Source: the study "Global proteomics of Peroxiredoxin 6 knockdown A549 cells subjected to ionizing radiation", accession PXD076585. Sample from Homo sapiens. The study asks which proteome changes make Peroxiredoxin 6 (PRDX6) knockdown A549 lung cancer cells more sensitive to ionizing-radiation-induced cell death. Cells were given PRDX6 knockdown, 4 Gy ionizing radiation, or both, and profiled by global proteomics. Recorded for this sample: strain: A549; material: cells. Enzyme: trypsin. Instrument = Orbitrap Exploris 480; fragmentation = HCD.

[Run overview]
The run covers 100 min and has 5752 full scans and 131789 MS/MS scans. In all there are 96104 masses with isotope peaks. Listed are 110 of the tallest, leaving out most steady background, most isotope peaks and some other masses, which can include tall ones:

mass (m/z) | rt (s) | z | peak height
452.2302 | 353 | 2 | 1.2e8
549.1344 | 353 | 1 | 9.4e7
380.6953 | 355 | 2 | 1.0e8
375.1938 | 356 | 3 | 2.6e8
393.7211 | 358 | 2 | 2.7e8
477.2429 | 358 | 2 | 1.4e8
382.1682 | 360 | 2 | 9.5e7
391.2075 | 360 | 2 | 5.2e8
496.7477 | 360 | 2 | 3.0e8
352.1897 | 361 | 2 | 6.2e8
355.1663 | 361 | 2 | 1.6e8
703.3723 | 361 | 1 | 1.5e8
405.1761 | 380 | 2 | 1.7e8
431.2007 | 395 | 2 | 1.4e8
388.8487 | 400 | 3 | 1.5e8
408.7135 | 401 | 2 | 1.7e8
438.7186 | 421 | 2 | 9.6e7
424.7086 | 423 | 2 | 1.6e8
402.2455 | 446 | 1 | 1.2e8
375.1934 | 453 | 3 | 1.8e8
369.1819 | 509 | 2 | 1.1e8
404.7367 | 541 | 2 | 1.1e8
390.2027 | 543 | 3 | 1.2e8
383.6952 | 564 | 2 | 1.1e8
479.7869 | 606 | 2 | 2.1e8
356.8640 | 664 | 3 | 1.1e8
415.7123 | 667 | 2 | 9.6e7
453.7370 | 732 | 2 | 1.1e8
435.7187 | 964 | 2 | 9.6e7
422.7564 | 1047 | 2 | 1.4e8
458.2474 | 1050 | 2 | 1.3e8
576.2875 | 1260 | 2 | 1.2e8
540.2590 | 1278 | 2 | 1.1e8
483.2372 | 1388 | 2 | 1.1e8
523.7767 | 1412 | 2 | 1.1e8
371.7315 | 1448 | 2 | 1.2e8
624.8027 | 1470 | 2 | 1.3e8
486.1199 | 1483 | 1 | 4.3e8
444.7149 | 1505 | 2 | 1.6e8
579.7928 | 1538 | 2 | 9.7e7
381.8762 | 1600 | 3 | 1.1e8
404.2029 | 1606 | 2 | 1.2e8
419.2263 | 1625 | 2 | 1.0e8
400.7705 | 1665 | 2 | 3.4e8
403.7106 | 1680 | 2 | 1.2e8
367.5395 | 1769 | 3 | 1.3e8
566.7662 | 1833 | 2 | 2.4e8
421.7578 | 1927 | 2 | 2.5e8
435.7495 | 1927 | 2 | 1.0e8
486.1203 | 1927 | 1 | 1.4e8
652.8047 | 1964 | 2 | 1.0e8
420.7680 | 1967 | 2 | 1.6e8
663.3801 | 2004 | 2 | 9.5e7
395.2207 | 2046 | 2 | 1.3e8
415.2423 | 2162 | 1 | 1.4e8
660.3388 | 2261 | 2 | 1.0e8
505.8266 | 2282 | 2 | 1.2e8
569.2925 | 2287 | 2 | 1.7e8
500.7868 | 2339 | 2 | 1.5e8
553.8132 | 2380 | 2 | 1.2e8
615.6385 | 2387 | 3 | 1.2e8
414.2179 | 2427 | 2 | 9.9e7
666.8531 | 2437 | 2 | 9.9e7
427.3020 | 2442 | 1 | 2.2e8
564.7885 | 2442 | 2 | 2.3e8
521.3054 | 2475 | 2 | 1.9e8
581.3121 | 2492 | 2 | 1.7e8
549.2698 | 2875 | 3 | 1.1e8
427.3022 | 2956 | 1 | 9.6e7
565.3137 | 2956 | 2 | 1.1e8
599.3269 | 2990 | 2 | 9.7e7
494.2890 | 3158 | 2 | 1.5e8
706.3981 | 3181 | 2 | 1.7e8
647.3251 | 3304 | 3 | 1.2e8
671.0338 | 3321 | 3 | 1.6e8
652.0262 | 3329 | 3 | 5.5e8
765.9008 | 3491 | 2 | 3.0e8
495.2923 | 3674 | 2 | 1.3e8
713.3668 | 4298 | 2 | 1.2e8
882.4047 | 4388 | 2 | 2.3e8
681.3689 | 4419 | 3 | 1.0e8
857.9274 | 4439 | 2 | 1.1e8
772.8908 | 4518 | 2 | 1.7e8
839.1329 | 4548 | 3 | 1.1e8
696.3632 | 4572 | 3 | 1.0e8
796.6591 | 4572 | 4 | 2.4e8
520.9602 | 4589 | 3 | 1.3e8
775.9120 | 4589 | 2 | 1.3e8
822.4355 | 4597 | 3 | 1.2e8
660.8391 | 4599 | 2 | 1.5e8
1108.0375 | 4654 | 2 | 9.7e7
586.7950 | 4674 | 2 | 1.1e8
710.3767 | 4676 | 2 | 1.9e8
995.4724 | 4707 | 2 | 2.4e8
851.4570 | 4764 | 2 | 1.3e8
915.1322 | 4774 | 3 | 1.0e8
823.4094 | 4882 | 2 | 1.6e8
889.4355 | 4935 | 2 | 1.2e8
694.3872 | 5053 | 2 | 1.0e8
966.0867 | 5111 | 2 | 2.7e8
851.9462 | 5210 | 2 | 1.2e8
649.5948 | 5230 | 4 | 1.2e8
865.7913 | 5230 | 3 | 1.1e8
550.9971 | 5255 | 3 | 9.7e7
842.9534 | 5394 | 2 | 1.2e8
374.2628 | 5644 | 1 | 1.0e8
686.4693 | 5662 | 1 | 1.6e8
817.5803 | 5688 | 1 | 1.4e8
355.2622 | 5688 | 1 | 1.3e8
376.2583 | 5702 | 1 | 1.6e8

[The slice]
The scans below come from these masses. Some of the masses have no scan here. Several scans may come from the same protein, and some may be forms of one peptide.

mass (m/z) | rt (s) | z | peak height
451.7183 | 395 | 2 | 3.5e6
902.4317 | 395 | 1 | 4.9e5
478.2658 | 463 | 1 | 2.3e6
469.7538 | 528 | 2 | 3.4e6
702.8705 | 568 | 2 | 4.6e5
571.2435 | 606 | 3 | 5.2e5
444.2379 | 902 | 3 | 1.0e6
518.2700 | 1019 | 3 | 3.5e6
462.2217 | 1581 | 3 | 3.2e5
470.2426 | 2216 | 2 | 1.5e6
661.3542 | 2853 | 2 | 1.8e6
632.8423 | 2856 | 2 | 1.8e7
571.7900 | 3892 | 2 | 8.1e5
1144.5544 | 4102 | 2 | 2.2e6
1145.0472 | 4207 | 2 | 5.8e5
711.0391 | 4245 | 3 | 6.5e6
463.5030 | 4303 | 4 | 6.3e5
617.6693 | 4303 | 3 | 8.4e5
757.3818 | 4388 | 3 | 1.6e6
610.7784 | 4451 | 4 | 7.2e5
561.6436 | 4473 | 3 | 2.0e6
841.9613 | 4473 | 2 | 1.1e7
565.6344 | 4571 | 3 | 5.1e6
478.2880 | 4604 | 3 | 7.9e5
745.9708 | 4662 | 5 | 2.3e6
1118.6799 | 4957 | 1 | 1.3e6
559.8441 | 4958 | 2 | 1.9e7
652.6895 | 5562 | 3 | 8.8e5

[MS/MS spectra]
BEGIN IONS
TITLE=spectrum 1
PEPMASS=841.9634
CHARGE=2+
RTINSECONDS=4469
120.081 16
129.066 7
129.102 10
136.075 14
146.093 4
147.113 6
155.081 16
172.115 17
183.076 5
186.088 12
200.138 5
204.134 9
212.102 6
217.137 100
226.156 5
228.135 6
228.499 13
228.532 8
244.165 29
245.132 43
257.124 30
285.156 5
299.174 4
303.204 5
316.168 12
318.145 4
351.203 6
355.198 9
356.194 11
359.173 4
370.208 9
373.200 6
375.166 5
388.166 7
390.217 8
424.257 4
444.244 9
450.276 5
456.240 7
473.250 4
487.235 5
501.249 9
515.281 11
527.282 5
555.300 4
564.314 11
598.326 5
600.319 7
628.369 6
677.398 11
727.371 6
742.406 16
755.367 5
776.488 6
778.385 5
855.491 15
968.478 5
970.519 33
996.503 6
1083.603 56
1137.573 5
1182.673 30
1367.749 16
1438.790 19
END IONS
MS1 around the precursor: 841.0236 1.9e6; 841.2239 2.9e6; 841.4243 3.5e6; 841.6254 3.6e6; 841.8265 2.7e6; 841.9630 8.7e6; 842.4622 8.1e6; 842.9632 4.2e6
Peptide call: MIAGQVLDINLAAEPK
ID confidence: near certain
Could also be: n/a
Peak assignments: 217.137 -> a2, 1083.603 -> y10, 245.132 -> b2, 970.519 -> y9, 257.124 -> internal-AGQ, 1182.673 -> y11, 244.165 -> y2, 1438.790 -> y14, 1367.749 -> y13, 742.406 -> y7, 855.491 -> y8, 316.168 -> b3, 186.088 -> internal-GQ, 356.194 -> internal-AGQV, 515.281 -> y5, 129.102 -> y1-H2O, 444.244 -> y4, 370.208 -> internal-IAGQ, 355.198 -> y3-H2O, 501.249 -> b5, 600.319 -> b6, 129.066 -> internal-AG, 228.135 -> internal-QV, 628.369 -> y6, 147.113 -> y1, 200.138 -> internal-QV-CO, 285.156 -> internal-GQV, 226.156 -> y2-H2O

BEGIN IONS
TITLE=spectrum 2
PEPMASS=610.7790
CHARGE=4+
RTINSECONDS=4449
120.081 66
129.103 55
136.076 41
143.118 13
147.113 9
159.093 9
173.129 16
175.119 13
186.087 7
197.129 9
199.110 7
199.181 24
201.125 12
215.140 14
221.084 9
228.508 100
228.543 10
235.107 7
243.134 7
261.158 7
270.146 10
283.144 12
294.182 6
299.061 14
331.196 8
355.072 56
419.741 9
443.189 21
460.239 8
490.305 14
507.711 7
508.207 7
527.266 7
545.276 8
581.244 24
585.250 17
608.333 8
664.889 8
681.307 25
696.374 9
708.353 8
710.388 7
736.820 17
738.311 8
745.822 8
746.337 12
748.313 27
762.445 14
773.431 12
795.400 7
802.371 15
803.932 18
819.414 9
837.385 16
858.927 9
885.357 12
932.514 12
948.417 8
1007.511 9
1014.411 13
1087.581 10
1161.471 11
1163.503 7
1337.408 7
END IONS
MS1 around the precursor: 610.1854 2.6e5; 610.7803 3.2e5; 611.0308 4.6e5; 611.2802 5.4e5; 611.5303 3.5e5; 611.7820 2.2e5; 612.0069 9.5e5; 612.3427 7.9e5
Peptide call: VGMKEYELESLFEHYC(cam)YSR
ID confidence: near certain
Could also be: n/a
Peak assignments: 120.081 -> imm. F, 129.103 -> a2, 136.076 -> imm. Y, 748.313 -> y5, 681.307 -> y10++, 581.244 -> y8++, 443.189 -> y6++, 736.820 -> y11-H2O++, 585.250 -> y4, 837.385 -> b7, 173.129 -> internal-SL-CO, 802.371 -> y12++, 215.140 -> internal-EL-CO, 175.119 -> y1, 1014.411 -> y7, 201.125 -> internal-SL, 885.357 -> y6, 1161.471 -> y8, 545.276 -> b5, 745.822 -> y11++, 948.417 -> y14++, 507.711 -> y7++, 243.134 -> internal-EL, 527.266 -> b5-H2O

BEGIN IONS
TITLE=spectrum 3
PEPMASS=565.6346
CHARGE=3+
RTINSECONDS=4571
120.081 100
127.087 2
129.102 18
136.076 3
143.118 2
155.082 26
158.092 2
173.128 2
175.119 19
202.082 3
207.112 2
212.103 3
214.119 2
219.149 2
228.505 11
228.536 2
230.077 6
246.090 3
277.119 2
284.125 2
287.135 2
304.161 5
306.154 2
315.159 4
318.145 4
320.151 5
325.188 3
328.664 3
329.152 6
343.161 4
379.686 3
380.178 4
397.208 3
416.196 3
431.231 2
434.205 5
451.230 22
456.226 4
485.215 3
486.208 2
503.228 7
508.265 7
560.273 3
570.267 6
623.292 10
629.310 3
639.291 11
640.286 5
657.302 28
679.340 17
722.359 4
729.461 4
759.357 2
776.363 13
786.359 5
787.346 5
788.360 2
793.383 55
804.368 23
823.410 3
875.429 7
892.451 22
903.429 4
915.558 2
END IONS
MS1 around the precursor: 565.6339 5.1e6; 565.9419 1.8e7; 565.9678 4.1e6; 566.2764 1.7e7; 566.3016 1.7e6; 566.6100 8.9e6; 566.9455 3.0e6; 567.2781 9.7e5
Peptide call: LKPGYLEATVDWFR
ID confidence: very likely
Could also be: n/a
Peak assignments: 120.081 -> imm. F, 175.119 -> y1, 623.292 -> y4, 508.265 -> y3, 722.359 -> y5, 318.145 -> internal-PGY, 560.273 -> y9-NH3++, 823.410 -> y6, 136.076 -> imm. Y, 158.092 -> y1-NH3, 431.231 -> internal-PGYL

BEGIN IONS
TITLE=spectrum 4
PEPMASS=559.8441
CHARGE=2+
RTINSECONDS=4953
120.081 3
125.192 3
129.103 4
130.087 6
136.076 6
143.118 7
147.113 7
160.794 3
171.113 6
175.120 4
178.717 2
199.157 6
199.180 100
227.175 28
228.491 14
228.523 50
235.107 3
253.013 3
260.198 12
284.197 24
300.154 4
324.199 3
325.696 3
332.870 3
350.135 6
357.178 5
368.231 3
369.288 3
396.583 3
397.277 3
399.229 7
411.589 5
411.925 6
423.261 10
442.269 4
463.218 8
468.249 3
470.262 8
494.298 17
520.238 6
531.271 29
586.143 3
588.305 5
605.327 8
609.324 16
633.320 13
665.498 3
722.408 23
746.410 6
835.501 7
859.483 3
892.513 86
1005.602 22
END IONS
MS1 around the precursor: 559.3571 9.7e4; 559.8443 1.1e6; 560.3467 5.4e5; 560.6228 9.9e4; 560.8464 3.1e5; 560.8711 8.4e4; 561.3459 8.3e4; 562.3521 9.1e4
Peptide call: ILGLLDAYLK
ID confidence: near certain
Could also be: n/a
Peak assignments: 199.180 -> a2, 892.513 -> y8, 227.175 -> b2, 284.197 -> b3, 722.408 -> y6, 1005.602 -> y9, 494.298 -> y4, 609.324 -> y5, 260.198 -> y2, 423.261 -> y3, 463.218 -> internal-LDAY, 147.113 -> y1, 835.501 -> y7, 143.118 -> internal-LG-CO, 171.113 -> internal-LG, 130.087 -> y1-NH3, 350.135 -> internal-DAY, 136.076 -> imm. Y, 300.154 -> internal-LDA, 129.103 -> y1-H2O, 397.277 -> b4, 859.483 -> b8, 235.107 -> internal-AY, 369.288 -> a4

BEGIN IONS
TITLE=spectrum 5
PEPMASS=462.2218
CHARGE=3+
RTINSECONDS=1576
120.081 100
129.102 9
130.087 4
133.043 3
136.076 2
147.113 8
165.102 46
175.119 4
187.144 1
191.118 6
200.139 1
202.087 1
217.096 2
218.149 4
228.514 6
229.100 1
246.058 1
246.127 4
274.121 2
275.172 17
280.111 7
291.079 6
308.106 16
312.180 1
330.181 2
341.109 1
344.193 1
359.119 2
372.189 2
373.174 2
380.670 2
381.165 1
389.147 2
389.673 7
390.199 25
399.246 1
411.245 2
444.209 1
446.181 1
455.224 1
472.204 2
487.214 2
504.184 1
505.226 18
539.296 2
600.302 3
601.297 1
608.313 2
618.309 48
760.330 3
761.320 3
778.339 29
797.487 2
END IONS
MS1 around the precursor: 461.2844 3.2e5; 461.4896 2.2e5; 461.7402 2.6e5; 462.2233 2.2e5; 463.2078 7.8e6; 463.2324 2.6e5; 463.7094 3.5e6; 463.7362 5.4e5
Peptide call: FIEDTEMMIGAK
ID confidence: very likely
Could also be: n/a
Peak assignments: 120.081 -> imm. F, 390.199 -> b3, 505.226 -> b4, 275.172 -> y3, 129.102 -> y1-H2O, 147.113 -> y1, 130.087 -> y1-NH3, 218.149 -> y2, 372.189 -> b3-H2O, 487.214 -> b4-H2O, 200.139 -> y2-H2O

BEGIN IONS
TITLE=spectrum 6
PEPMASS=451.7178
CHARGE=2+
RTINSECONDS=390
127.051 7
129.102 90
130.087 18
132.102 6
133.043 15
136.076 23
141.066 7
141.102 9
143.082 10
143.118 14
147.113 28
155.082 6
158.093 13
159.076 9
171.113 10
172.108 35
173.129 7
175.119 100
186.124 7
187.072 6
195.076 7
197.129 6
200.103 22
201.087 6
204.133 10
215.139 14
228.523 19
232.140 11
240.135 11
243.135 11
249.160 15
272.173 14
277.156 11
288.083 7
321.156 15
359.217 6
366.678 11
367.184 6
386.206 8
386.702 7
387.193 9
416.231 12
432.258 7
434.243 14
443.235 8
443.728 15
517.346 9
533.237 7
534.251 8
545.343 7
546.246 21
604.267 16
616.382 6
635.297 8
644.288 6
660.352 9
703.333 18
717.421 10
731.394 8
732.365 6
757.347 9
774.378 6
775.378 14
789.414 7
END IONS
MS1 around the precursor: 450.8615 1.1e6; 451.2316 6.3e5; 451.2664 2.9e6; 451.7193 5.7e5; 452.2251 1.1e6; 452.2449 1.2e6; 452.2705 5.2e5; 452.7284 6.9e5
Peptide call: (cam)-AAVAGEDGR
ID confidence: very likely
Could also be: n/a
Peak assignments: 175.119 -> y1, 172.108 -> a2, 200.103 -> b2, 703.333 -> y7, 604.267 -> y6, 158.093 -> y1-NH3, 232.140 -> y2, 757.347 -> y8-NH3, 533.237 -> y5, 774.378 -> y8

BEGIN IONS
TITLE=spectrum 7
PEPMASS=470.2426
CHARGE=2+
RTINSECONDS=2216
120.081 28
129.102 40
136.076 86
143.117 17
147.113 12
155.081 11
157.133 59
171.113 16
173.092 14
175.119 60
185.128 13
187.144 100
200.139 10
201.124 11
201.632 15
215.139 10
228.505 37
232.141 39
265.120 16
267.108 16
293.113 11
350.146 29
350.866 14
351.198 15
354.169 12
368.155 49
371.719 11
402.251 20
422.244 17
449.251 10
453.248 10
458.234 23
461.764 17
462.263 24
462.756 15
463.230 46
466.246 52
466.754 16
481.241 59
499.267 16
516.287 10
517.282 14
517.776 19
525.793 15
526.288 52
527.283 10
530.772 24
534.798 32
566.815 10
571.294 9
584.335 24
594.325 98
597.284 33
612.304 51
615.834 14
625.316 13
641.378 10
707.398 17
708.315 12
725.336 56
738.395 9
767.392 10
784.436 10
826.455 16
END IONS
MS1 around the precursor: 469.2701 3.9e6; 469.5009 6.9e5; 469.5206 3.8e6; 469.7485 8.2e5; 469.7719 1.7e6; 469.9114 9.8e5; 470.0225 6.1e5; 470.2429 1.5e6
Peptide call: TIQMGSFR
ID confidence: likely
Could also be: n/a
Peak assignments: 187.144 -> a2, 175.119 -> y1, 725.336 -> y6, 466.246 -> y4, 597.284 -> y5, 120.081 -> imm. F, 708.315 -> y6-NH3, 354.169 -> y6-H2O++, 215.139 -> b2

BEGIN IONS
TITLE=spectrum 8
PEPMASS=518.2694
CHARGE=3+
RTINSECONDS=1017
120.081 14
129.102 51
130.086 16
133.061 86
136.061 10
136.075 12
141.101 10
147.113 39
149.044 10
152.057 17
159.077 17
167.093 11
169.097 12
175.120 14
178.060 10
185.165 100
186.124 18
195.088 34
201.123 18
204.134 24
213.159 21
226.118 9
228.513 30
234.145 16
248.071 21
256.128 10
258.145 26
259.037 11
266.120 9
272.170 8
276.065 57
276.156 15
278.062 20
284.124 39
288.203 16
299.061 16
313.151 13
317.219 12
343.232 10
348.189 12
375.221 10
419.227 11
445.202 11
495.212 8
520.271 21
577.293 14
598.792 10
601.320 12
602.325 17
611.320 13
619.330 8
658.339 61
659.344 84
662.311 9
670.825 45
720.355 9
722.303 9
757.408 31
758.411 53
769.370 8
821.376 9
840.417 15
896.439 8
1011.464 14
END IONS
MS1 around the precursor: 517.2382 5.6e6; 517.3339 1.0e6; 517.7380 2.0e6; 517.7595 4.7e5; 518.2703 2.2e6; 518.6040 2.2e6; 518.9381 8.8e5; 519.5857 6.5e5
Peptide call: IVSGK(cam)DYNVTANSK
ID confidence: likely
Could also be: n/a
Peak assignments: 185.165 -> a2, 129.102 -> y1-H2O, 670.825 -> y12++, 147.113 -> y1, 520.271 -> y5, 213.159 -> b2, 602.325 -> y6-NH3, 130.086 -> y1-NH3, 234.145 -> y2, 1011.464 -> y9, 136.075 -> imm. Y, 348.189 -> y3, 601.320 -> y6-H2O, 419.227 -> y4, 445.202 -> internal-SGK(cam)D, 598.792 -> y10++, 720.355 -> y13++, 662.311 -> y12-NH3++, 619.330 -> y6, 896.439 -> y8

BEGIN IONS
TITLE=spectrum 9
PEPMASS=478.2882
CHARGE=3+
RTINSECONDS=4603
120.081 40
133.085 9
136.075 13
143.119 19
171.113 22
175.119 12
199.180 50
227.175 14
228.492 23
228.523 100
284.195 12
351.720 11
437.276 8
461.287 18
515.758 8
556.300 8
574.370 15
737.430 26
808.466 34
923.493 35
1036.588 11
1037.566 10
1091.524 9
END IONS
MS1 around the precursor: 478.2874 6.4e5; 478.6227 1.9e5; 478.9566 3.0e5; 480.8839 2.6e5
Against scan 4, this peptide measures about 314.17 Da heavier. The peaks in common include that scan's b2 and b3. Moved by the same mass: scan 4's y1 to 461.287 (y3 here), y2 to 574.370 (y4 here), y3 to 737.430 (y5 here), y4 to 808.466 (y6 here), y5 to 923.493 (y7 here).
Peptide call: ILGLLDAYLK(cam)TR
ID confidence: likely
Could also be: n/a
Peak assignments: 199.180 -> a2, 923.493 -> y7, 808.466 -> y6, 737.430 -> y5, 171.113 -> internal-LG, 143.119 -> internal-LG-CO, 461.287 -> y3, 574.370 -> y4, 227.175 -> b2, 136.075 -> imm. Y, 284.195 -> b3, 175.119 -> y1, 1036.588 -> y8

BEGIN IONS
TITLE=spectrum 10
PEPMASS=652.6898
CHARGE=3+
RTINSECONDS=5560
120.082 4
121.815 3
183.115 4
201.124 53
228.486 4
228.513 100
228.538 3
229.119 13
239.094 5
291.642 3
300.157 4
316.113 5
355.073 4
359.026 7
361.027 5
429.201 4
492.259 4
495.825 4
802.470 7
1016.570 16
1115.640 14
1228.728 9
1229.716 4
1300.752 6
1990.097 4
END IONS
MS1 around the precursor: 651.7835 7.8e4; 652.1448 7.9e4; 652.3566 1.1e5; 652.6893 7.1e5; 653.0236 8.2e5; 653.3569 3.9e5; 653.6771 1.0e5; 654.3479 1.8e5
Peptide call: DLADELALVDVIEDK(cam)LK
ID confidence: long shot
Could also be: DLADELALVDVIED(cam)KLK, long shot; DLADELALVDVIE(cam)DKLK, long shot
Same sequence; the site is what is uncertain.
Peak assignments for the first candidate: 201.124 -> a2, 1016.570 -> y8, 1115.640 -> y9, 229.119 -> b2, 1228.728 -> y10, 802.470 -> y6, 316.113 -> internal-ADE, 300.157 -> b3, 429.201 -> internal-LADE

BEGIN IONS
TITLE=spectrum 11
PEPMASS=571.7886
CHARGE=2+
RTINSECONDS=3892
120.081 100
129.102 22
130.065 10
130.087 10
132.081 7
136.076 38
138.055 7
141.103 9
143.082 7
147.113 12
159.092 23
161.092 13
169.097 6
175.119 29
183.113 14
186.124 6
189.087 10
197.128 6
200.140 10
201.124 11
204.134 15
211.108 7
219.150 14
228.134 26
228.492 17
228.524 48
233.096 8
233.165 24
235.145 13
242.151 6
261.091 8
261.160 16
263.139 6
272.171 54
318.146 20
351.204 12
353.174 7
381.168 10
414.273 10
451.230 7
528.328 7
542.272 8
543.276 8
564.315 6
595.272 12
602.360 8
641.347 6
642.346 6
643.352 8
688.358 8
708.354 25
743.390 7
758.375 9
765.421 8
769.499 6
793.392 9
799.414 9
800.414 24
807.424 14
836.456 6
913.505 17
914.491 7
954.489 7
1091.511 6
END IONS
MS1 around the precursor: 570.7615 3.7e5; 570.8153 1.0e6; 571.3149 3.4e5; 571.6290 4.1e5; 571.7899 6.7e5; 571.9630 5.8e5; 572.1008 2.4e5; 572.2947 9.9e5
Peptide call: STFVLDE(cam)FK
ID confidence: long shot
Could also be: STFVLD(cam)EFK, long shot; STFVLDEFK(cam), long shot
Same sequence; the site is what is uncertain.
Peak assignments for the first candidate: 120.081 -> imm. F, 708.354 -> y5, 129.102 -> y1-H2O, 318.146 -> b3-H2O, 807.424 -> y6, 161.092 -> a2, 595.272 -> y4, 147.113 -> y1, 130.087 -> y1-NH3, 189.087 -> b2, 954.489 -> y7

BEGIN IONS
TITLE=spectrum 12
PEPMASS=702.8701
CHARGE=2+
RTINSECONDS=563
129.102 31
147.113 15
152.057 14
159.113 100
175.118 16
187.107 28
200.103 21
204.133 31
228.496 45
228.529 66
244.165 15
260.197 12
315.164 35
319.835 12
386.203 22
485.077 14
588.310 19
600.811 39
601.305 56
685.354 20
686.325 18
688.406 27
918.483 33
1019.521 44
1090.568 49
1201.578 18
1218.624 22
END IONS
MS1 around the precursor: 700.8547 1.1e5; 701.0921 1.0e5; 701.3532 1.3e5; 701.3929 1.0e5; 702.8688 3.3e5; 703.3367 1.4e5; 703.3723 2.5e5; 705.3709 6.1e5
Peptide call: SVQATTENK(cam)ELK
ID confidence: toss-up
Could also be: SVQATTENKE(cam)LK, long shot
Same sequence; the site is what is uncertain.
Peak assignments for the first candidate: 159.113 -> a2, 601.305 -> y10-NH3++, 1090.568 -> y9, 1019.521 -> y8, 600.811 -> y10-H2O++, 315.164 -> b3, 918.483 -> y7, 129.102 -> y1-H2O, 187.107 -> b2, 688.406 -> y5, 1218.624 -> y10, 386.203 -> b4, 200.103 -> internal-QA, 147.113 -> y1, 260.197 -> y2

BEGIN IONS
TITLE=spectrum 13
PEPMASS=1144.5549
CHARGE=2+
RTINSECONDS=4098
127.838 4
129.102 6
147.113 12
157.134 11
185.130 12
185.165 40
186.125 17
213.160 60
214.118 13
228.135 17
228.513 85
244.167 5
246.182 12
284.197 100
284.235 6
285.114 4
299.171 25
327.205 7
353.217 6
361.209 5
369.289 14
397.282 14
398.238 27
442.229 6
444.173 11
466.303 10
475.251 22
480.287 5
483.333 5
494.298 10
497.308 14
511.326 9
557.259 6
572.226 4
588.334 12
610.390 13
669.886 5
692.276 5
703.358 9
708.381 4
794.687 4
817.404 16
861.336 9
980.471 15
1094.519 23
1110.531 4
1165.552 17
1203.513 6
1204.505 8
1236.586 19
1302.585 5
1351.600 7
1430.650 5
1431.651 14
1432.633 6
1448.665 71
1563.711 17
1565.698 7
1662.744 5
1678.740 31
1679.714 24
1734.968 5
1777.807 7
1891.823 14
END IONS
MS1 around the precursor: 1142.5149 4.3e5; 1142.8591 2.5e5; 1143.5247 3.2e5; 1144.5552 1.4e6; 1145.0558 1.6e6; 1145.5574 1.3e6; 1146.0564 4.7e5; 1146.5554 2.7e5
Peptide call: VIAINVDDPDAANYNDINDVK
ID confidence: near certain
Could also be: n/a
Peak assignments: 284.197 -> b3, 1448.665 -> y13, 213.160 -> b2, 185.165 -> a2, 1678.740 -> y15, 398.238 -> internal-AINV, 299.171 -> internal-AIN, 1094.519 -> y9, 475.251 -> y4, 1236.586 -> y11, 1165.552 -> y10, 186.125 -> internal-NV-CO, 1563.711 -> y14, 228.135 -> internal-IN, 817.404 -> y7, 980.471 -> y8, 369.289 -> a4, 1431.651 -> y13-NH3, 1891.823 -> y17, 397.282 -> b4, 610.390 -> b6, 214.118 -> internal-NV, 588.334 -> y5, 246.182 -> y2, 147.113 -> y1, 185.130 -> internal-IA, 157.134 -> internal-IA-CO, 444.173 -> internal-NVDD, 494.298 -> b5-NH3, 511.326 -> b5, 703.358 -> y6, 327.205 -> internal-INV, 1351.600 -> y12, 1777.807 -> y16, 442.229 -> internal-INVD, 129.102 -> y1-H2O, 1430.650 -> y13-H2O, 361.209 -> y3, 483.333 -> a5

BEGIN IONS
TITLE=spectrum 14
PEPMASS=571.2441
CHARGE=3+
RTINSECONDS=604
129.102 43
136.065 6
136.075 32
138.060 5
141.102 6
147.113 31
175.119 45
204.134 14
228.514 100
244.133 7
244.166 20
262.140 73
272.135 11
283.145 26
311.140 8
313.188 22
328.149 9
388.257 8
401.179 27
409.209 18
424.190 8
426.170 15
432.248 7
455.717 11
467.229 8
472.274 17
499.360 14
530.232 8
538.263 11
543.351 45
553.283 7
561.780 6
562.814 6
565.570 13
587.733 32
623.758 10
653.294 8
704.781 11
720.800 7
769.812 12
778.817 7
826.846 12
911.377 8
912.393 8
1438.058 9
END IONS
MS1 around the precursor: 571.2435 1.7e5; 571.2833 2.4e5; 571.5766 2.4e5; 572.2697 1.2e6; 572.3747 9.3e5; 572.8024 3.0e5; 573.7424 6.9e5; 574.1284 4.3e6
Peptide call: RDREEDEEDAYER
ID confidence: near certain
Could also be: n/a
Peak assignments: 175.119 -> y1, 587.733 -> b9++, 136.075 -> imm. Y, 401.179 -> b6++, 565.570 -> precursor-NH3+++, 769.812 -> y12-NH3++, 538.263 -> y4, 704.781 -> b11++, 272.135 -> b2, 653.294 -> y5, 467.229 -> y3, 911.377 -> y7, 912.393 -> b7-H2O, 720.800 -> y11++

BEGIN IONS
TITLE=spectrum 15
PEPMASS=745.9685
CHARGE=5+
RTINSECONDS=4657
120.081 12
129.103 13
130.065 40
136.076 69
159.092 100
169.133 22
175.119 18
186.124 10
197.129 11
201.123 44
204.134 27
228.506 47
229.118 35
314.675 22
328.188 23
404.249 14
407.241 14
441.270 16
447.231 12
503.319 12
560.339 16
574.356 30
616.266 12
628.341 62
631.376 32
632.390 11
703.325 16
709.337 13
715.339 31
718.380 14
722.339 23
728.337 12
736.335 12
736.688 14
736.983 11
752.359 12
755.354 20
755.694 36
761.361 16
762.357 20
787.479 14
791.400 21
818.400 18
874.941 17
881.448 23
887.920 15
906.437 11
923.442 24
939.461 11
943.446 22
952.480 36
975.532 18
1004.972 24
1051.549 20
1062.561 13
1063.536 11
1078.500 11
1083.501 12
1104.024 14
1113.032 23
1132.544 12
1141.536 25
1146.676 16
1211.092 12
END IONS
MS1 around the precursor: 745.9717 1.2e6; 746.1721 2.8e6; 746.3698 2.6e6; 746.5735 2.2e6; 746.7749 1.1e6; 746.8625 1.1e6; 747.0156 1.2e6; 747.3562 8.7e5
Peptide call: LGVHPLSC(cam)HGWVLGEH(cam)GDSSVPVWSGMNVAGVSLK
ID confidence: long shot
Could also be: LGVHPLSC(cam)H(cam)GWVLGEHGDSSVPVWSGMNVAGVSLK, long shot; LGVHPLSC(cam)HGWVLGEHGD(cam)SSVPVWSGMNVAGVSLK, long shot; LGVHPLSC(cam)HGWVLGE(cam)HGDSSVPVWSGMNVAGVSLK, long shot
Same sequence; the site is what is uncertain.
Peak assignments for the first candidate: 159.092 -> imm. W, 574.356 -> y6, 1141.536 -> b21++, 1004.972 -> b18++, 975.532 -> y10, 761.361 -> b21+++, 407.241 -> b4, 787.479 -> y8, 1062.561 -> y11, 129.103 -> y1-H2O, 1132.544 -> b21-H2O++, 503.319 -> y5, 728.337 -> b20+++

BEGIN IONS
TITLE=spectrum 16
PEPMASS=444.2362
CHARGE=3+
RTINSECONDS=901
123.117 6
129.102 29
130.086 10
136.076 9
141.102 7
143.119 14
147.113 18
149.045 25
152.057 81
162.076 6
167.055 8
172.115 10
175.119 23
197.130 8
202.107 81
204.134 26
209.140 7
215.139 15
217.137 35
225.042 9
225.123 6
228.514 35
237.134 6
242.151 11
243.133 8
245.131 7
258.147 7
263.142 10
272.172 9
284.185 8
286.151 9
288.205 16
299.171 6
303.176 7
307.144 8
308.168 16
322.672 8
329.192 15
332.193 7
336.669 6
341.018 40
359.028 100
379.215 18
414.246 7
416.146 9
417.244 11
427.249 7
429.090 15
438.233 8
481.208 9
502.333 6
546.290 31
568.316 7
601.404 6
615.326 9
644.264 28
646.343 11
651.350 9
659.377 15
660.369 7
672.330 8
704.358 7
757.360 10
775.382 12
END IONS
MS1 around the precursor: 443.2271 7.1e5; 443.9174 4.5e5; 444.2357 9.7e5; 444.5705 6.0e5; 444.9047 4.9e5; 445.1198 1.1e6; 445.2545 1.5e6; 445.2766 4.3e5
Peptide call: REKEELEEIR
ID confidence: very likely
Could also be: n/a
Peak assignments: 546.290 -> y4, 175.119 -> y1, 288.205 -> y2, 659.377 -> y5, 417.244 -> y3, 263.142 -> b4-H2O++, 286.151 -> b2, 672.330 -> b5, 438.233 -> precursor-H2O+++, 414.246 -> b3, 336.669 -> b5++

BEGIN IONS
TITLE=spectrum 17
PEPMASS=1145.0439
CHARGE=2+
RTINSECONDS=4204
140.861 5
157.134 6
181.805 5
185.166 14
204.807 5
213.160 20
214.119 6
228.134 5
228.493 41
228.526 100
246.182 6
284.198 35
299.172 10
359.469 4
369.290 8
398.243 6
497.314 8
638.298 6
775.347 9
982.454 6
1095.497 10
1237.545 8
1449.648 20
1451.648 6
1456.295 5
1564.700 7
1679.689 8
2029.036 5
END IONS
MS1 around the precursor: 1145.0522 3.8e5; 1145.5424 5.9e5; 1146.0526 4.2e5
Peptide call: VIAINVDDPDAANYN(deam)DINDVK
ID confidence: long shot
Could also be: VIAINVDDPDAAN(deam)YNDINDVK, long shot; VIAINVDDPDAANYNDIN(deam)DVK, long shot
Same sequence; the site is what is uncertain.
Peak assignments for the first candidate: 284.198 -> b3, 1449.648 -> y13, 213.160 -> b2, 185.166 -> a2, 1095.497 -> y9, 299.172 -> internal-AIN, 1679.689 -> y15, 398.243 -> internal-AINV, 246.182 -> y2

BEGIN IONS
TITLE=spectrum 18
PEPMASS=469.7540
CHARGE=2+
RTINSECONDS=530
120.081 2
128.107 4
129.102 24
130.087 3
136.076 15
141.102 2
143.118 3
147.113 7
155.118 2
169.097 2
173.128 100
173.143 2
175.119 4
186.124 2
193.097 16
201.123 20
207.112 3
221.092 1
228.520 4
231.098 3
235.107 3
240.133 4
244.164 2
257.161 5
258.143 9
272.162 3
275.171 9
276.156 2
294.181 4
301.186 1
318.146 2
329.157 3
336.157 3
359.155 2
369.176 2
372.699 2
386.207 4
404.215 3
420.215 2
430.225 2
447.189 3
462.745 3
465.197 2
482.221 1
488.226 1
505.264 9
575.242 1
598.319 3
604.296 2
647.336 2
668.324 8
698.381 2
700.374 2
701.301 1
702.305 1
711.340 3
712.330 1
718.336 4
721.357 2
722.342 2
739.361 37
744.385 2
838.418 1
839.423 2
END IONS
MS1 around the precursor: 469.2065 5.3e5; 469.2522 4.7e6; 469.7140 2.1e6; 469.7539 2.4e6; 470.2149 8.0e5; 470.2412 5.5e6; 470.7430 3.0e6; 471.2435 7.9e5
Peptide call: KPHATEQK
ID confidence: very likely
Could also be: n/a
Peak assignments: 129.102 -> y1-H2O, 505.264 -> y4, 275.171 -> y2, 258.143 -> y2-NH3, 147.113 -> y1, 257.161 -> y2-H2O, 386.207 -> y3-H2O, 130.087 -> y1-NH3, 404.215 -> y3, 488.226 -> y4-NH3

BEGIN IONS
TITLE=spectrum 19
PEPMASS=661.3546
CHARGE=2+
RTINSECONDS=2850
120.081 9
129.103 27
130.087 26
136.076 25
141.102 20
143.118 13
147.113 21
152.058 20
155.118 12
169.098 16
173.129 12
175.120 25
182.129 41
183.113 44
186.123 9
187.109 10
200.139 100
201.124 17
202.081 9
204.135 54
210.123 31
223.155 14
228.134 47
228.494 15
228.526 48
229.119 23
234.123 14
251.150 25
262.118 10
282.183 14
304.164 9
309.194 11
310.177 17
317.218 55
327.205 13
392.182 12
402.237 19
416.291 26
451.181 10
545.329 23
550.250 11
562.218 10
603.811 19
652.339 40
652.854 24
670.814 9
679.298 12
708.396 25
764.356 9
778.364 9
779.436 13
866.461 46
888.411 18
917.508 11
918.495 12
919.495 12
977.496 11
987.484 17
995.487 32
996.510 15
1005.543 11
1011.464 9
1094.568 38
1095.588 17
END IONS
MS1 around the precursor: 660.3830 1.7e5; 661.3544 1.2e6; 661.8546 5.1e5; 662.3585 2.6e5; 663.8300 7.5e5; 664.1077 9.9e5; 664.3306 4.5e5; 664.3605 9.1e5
Peptide call: unassigned

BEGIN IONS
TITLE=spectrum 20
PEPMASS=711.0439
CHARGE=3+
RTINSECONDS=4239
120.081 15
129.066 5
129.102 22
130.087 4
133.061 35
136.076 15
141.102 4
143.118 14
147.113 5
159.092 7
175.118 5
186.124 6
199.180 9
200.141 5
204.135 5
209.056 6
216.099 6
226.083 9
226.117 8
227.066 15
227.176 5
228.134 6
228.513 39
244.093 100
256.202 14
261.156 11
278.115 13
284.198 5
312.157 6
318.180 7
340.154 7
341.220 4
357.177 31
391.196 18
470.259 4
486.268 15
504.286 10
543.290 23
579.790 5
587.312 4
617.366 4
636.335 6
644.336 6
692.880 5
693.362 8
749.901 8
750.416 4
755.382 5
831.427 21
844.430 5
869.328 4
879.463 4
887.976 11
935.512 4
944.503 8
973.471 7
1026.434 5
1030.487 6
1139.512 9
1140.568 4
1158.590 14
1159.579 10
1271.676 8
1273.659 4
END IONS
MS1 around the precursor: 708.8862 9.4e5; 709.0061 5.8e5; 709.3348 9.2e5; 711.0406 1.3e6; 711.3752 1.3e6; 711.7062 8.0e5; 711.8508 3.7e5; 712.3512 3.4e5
Peptide call: DQLIYNLLK(cam)EEQTPQNK
ID confidence: long shot
Could also be: DQLIYNLLKE(cam)EQTPQNK, long shot; DQLIYNLLKEE(cam)QTPQNK, long shot
Same sequence; the site is what is uncertain.
Peak assignments for the first candidate: 244.093 -> b2, 357.177 -> b3, 129.102 -> y1-H2O, 831.427 -> y13++, 391.196 -> internal-IYN, 136.076 -> imm. Y, 227.066 -> b2-NH3, 486.268 -> y4, 1158.590 -> y9, 278.115 -> internal-YN, 261.156 -> y2, 887.976 -> y14++, 504.286 -> internal-LIYN, 199.180 -> internal-LI-CO, 226.083 -> b2-H2O, 749.901 -> y12++, 226.117 -> internal-PQ, 944.503 -> y15++, 1271.676 -> y10, 973.471 -> y8, 340.154 -> b3-NH3, 228.134 -> internal-NL, 216.099 -> a2, 636.335 -> y10++, 147.113 -> y1, 692.880 -> y11++, 579.790 -> y9++, 200.141 -> internal-NL-CO, 227.176 -> internal-LI, 844.430 -> y7, 130.087 -> y1-NH3, 587.312 -> y5, 341.220 -> internal-NLL, 470.259 -> b4, 935.512 -> y15-H2O++, 879.463 -> y14-NH3++, 1140.568 -> y9-H2O

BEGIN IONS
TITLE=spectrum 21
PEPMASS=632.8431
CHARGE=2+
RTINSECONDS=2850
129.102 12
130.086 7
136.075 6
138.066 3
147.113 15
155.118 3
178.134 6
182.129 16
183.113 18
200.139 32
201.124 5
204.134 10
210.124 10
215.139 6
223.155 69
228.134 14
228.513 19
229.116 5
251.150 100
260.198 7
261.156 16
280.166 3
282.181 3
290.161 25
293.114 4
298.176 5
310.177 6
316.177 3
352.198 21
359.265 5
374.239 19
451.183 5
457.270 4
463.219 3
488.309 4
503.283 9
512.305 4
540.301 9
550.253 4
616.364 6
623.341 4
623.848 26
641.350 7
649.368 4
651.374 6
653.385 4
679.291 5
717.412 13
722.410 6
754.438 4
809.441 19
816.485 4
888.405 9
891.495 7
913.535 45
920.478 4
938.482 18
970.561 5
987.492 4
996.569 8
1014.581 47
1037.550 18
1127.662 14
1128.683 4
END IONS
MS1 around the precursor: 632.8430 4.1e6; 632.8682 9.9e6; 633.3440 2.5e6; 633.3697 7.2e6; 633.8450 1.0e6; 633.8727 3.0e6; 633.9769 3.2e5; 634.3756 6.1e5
Peptide call: QVVESAYEVIK
ID confidence: near certain
Could also be: n/a
Peak assignments: 200.139 -> a2, 809.441 -> y7, 1037.550 -> y9, 938.482 -> y8, 147.113 -> y1, 228.134 -> b2, 129.102 -> y1-H2O, 210.124 -> b2-H2O, 888.405 -> b8-H2O, 260.198 -> y2, 130.086 -> y1-NH3, 651.374 -> y5, 136.075 -> imm. Y, 310.177 -> b3-NH3, 722.410 -> y6, 359.265 -> y3, 451.183 -> internal-ESAY, 488.309 -> y4, 920.478 -> y8-H2O, 463.219 -> internal-AYEV
Likely co-fragmented peptide: HLTPVTLELGGK (2+, m/z 632.87): 204.134 -> y2, 251.150 -> b2, 261.156 -> y3, 352.198 -> b3, 374.239 -> y4, 503.283 -> y5, 616.364 -> y6, 649.368 -> b6, 717.412 -> y7, 816.485 -> y8, 891.495 -> b8, 913.535 -> y9, 1014.581 -> y10, 1127.662 -> y11

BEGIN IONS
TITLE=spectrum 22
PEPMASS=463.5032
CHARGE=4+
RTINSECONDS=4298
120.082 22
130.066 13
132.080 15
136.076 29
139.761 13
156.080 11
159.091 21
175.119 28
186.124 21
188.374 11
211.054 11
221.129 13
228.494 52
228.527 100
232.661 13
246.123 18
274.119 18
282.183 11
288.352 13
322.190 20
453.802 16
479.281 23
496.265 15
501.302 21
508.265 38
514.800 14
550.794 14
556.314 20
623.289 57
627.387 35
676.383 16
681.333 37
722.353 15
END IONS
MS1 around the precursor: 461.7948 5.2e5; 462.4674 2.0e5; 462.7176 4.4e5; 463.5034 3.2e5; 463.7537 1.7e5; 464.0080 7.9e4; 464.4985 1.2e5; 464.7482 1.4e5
Against scan 3, this peptide measures about 156.10 Da heavier. Shared peaks include that scan's y1, y3, y4 and y5.
Peptide call: RLKPGYLEATVDWFR
ID confidence: near certain
Could also be: n/a
Peak assignments: 623.289 -> y4, 508.265 -> y3, 136.076 -> imm. Y, 175.119 -> y1, 479.281 -> b8++, 120.082 -> imm. F, 159.091 -> imm. W, 322.190 -> y2, 556.314 -> b10-H2O++, 246.123 -> y3-NH3++, 722.353 -> y5, 514.800 -> b9++

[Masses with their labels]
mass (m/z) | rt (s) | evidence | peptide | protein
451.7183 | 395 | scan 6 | (cam)-AAVAGEDGR | HNRNPC (or a close relative)
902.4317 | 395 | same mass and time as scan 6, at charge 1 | (cam)-AAVAGEDGR | HNRNPC (or a close relative)
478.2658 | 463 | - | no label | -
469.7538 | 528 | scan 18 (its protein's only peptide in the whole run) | KPHATEQK | TOGARAM1 (rests on one peptide)
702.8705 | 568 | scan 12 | SVQATTENK(cam)ELK (only a guess) | ECH1, if the peptide is right
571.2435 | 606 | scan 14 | RDREEDEEDAYER | RBM25
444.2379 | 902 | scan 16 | REKEELEEIR | RBM25
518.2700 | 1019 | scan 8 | IVSGK(cam)DYNVTANSK (uncertain) | LDHA, if the peptide is right
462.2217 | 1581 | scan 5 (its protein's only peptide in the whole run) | FIEDTEMMIGAK | SLC6A14 (rests on one peptide)
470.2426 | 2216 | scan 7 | TIQMGSFR (uncertain) | CNPY2, if the peptide is right
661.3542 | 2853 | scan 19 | no label | -
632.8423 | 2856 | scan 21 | QVVESAYEVIK | LDHA
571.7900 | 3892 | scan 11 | STFVLDE(cam)FK (only a guess) | EEF1G, if the peptide is right
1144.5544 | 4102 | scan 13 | VIAINVDDPDAANYNDINDVK | PPA1
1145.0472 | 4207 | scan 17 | VIAINVDDPDAANYN(deam)DINDVK (site uncertain) | PPA1
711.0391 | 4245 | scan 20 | DQLIYNLLK(cam)EEQTPQNK (only a guess) | LDHA, if the peptide is right
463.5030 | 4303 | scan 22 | RLKPGYLEATVDWFR | PPA1
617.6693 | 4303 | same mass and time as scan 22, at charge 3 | RLKPGYLEATVDWFR | PPA1
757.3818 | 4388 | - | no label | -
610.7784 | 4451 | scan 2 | VGMKEYELESLFEHYC(cam)YSR | PEPD
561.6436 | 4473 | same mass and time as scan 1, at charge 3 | MIAGQVLDINLAAEPK | HNRNPC
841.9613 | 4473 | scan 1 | MIAGQVLDINLAAEPK | HNRNPC
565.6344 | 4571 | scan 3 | LKPGYLEATVDWFR | PPA1
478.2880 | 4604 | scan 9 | ILGLLDAYLK(cam)TR (uncertain) | EEF1G, if the peptide is right
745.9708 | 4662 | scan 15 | LGVHPLSC(cam)HGWVLGEH(cam)GDSSVPVWSGMNVAGVSLK (only a guess) | LDHA, if the peptide is right
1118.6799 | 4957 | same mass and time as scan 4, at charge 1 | ILGLLDAYLK | EEF1G
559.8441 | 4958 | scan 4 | ILGLLDAYLK | EEF1G
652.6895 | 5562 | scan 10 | DLADELALVDVIEDK(cam)LK (only a guess) | LDHA, if the peptide is right

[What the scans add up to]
- Scans 1 and 6: 2 peptides of Heterogeneous nuclear ribonucleoproteins C1/C2 (HNRNPC, P07910). These scans cover residues 65-89 of its 306 residues. 1 of the peptides could also come from a close relative.
- Scans 3, 13, 17 and 22: 3 peptides of Inorganic pyrophosphatase (PPA1, Q15181). These scans cover residues 156-191 of its 289 residues.
- Scans 14 and 16: 2 peptides of RNA-binding protein 25 (RBM25, P49756). These scans cover residues 431-443 and 538-547 of its 843 residues.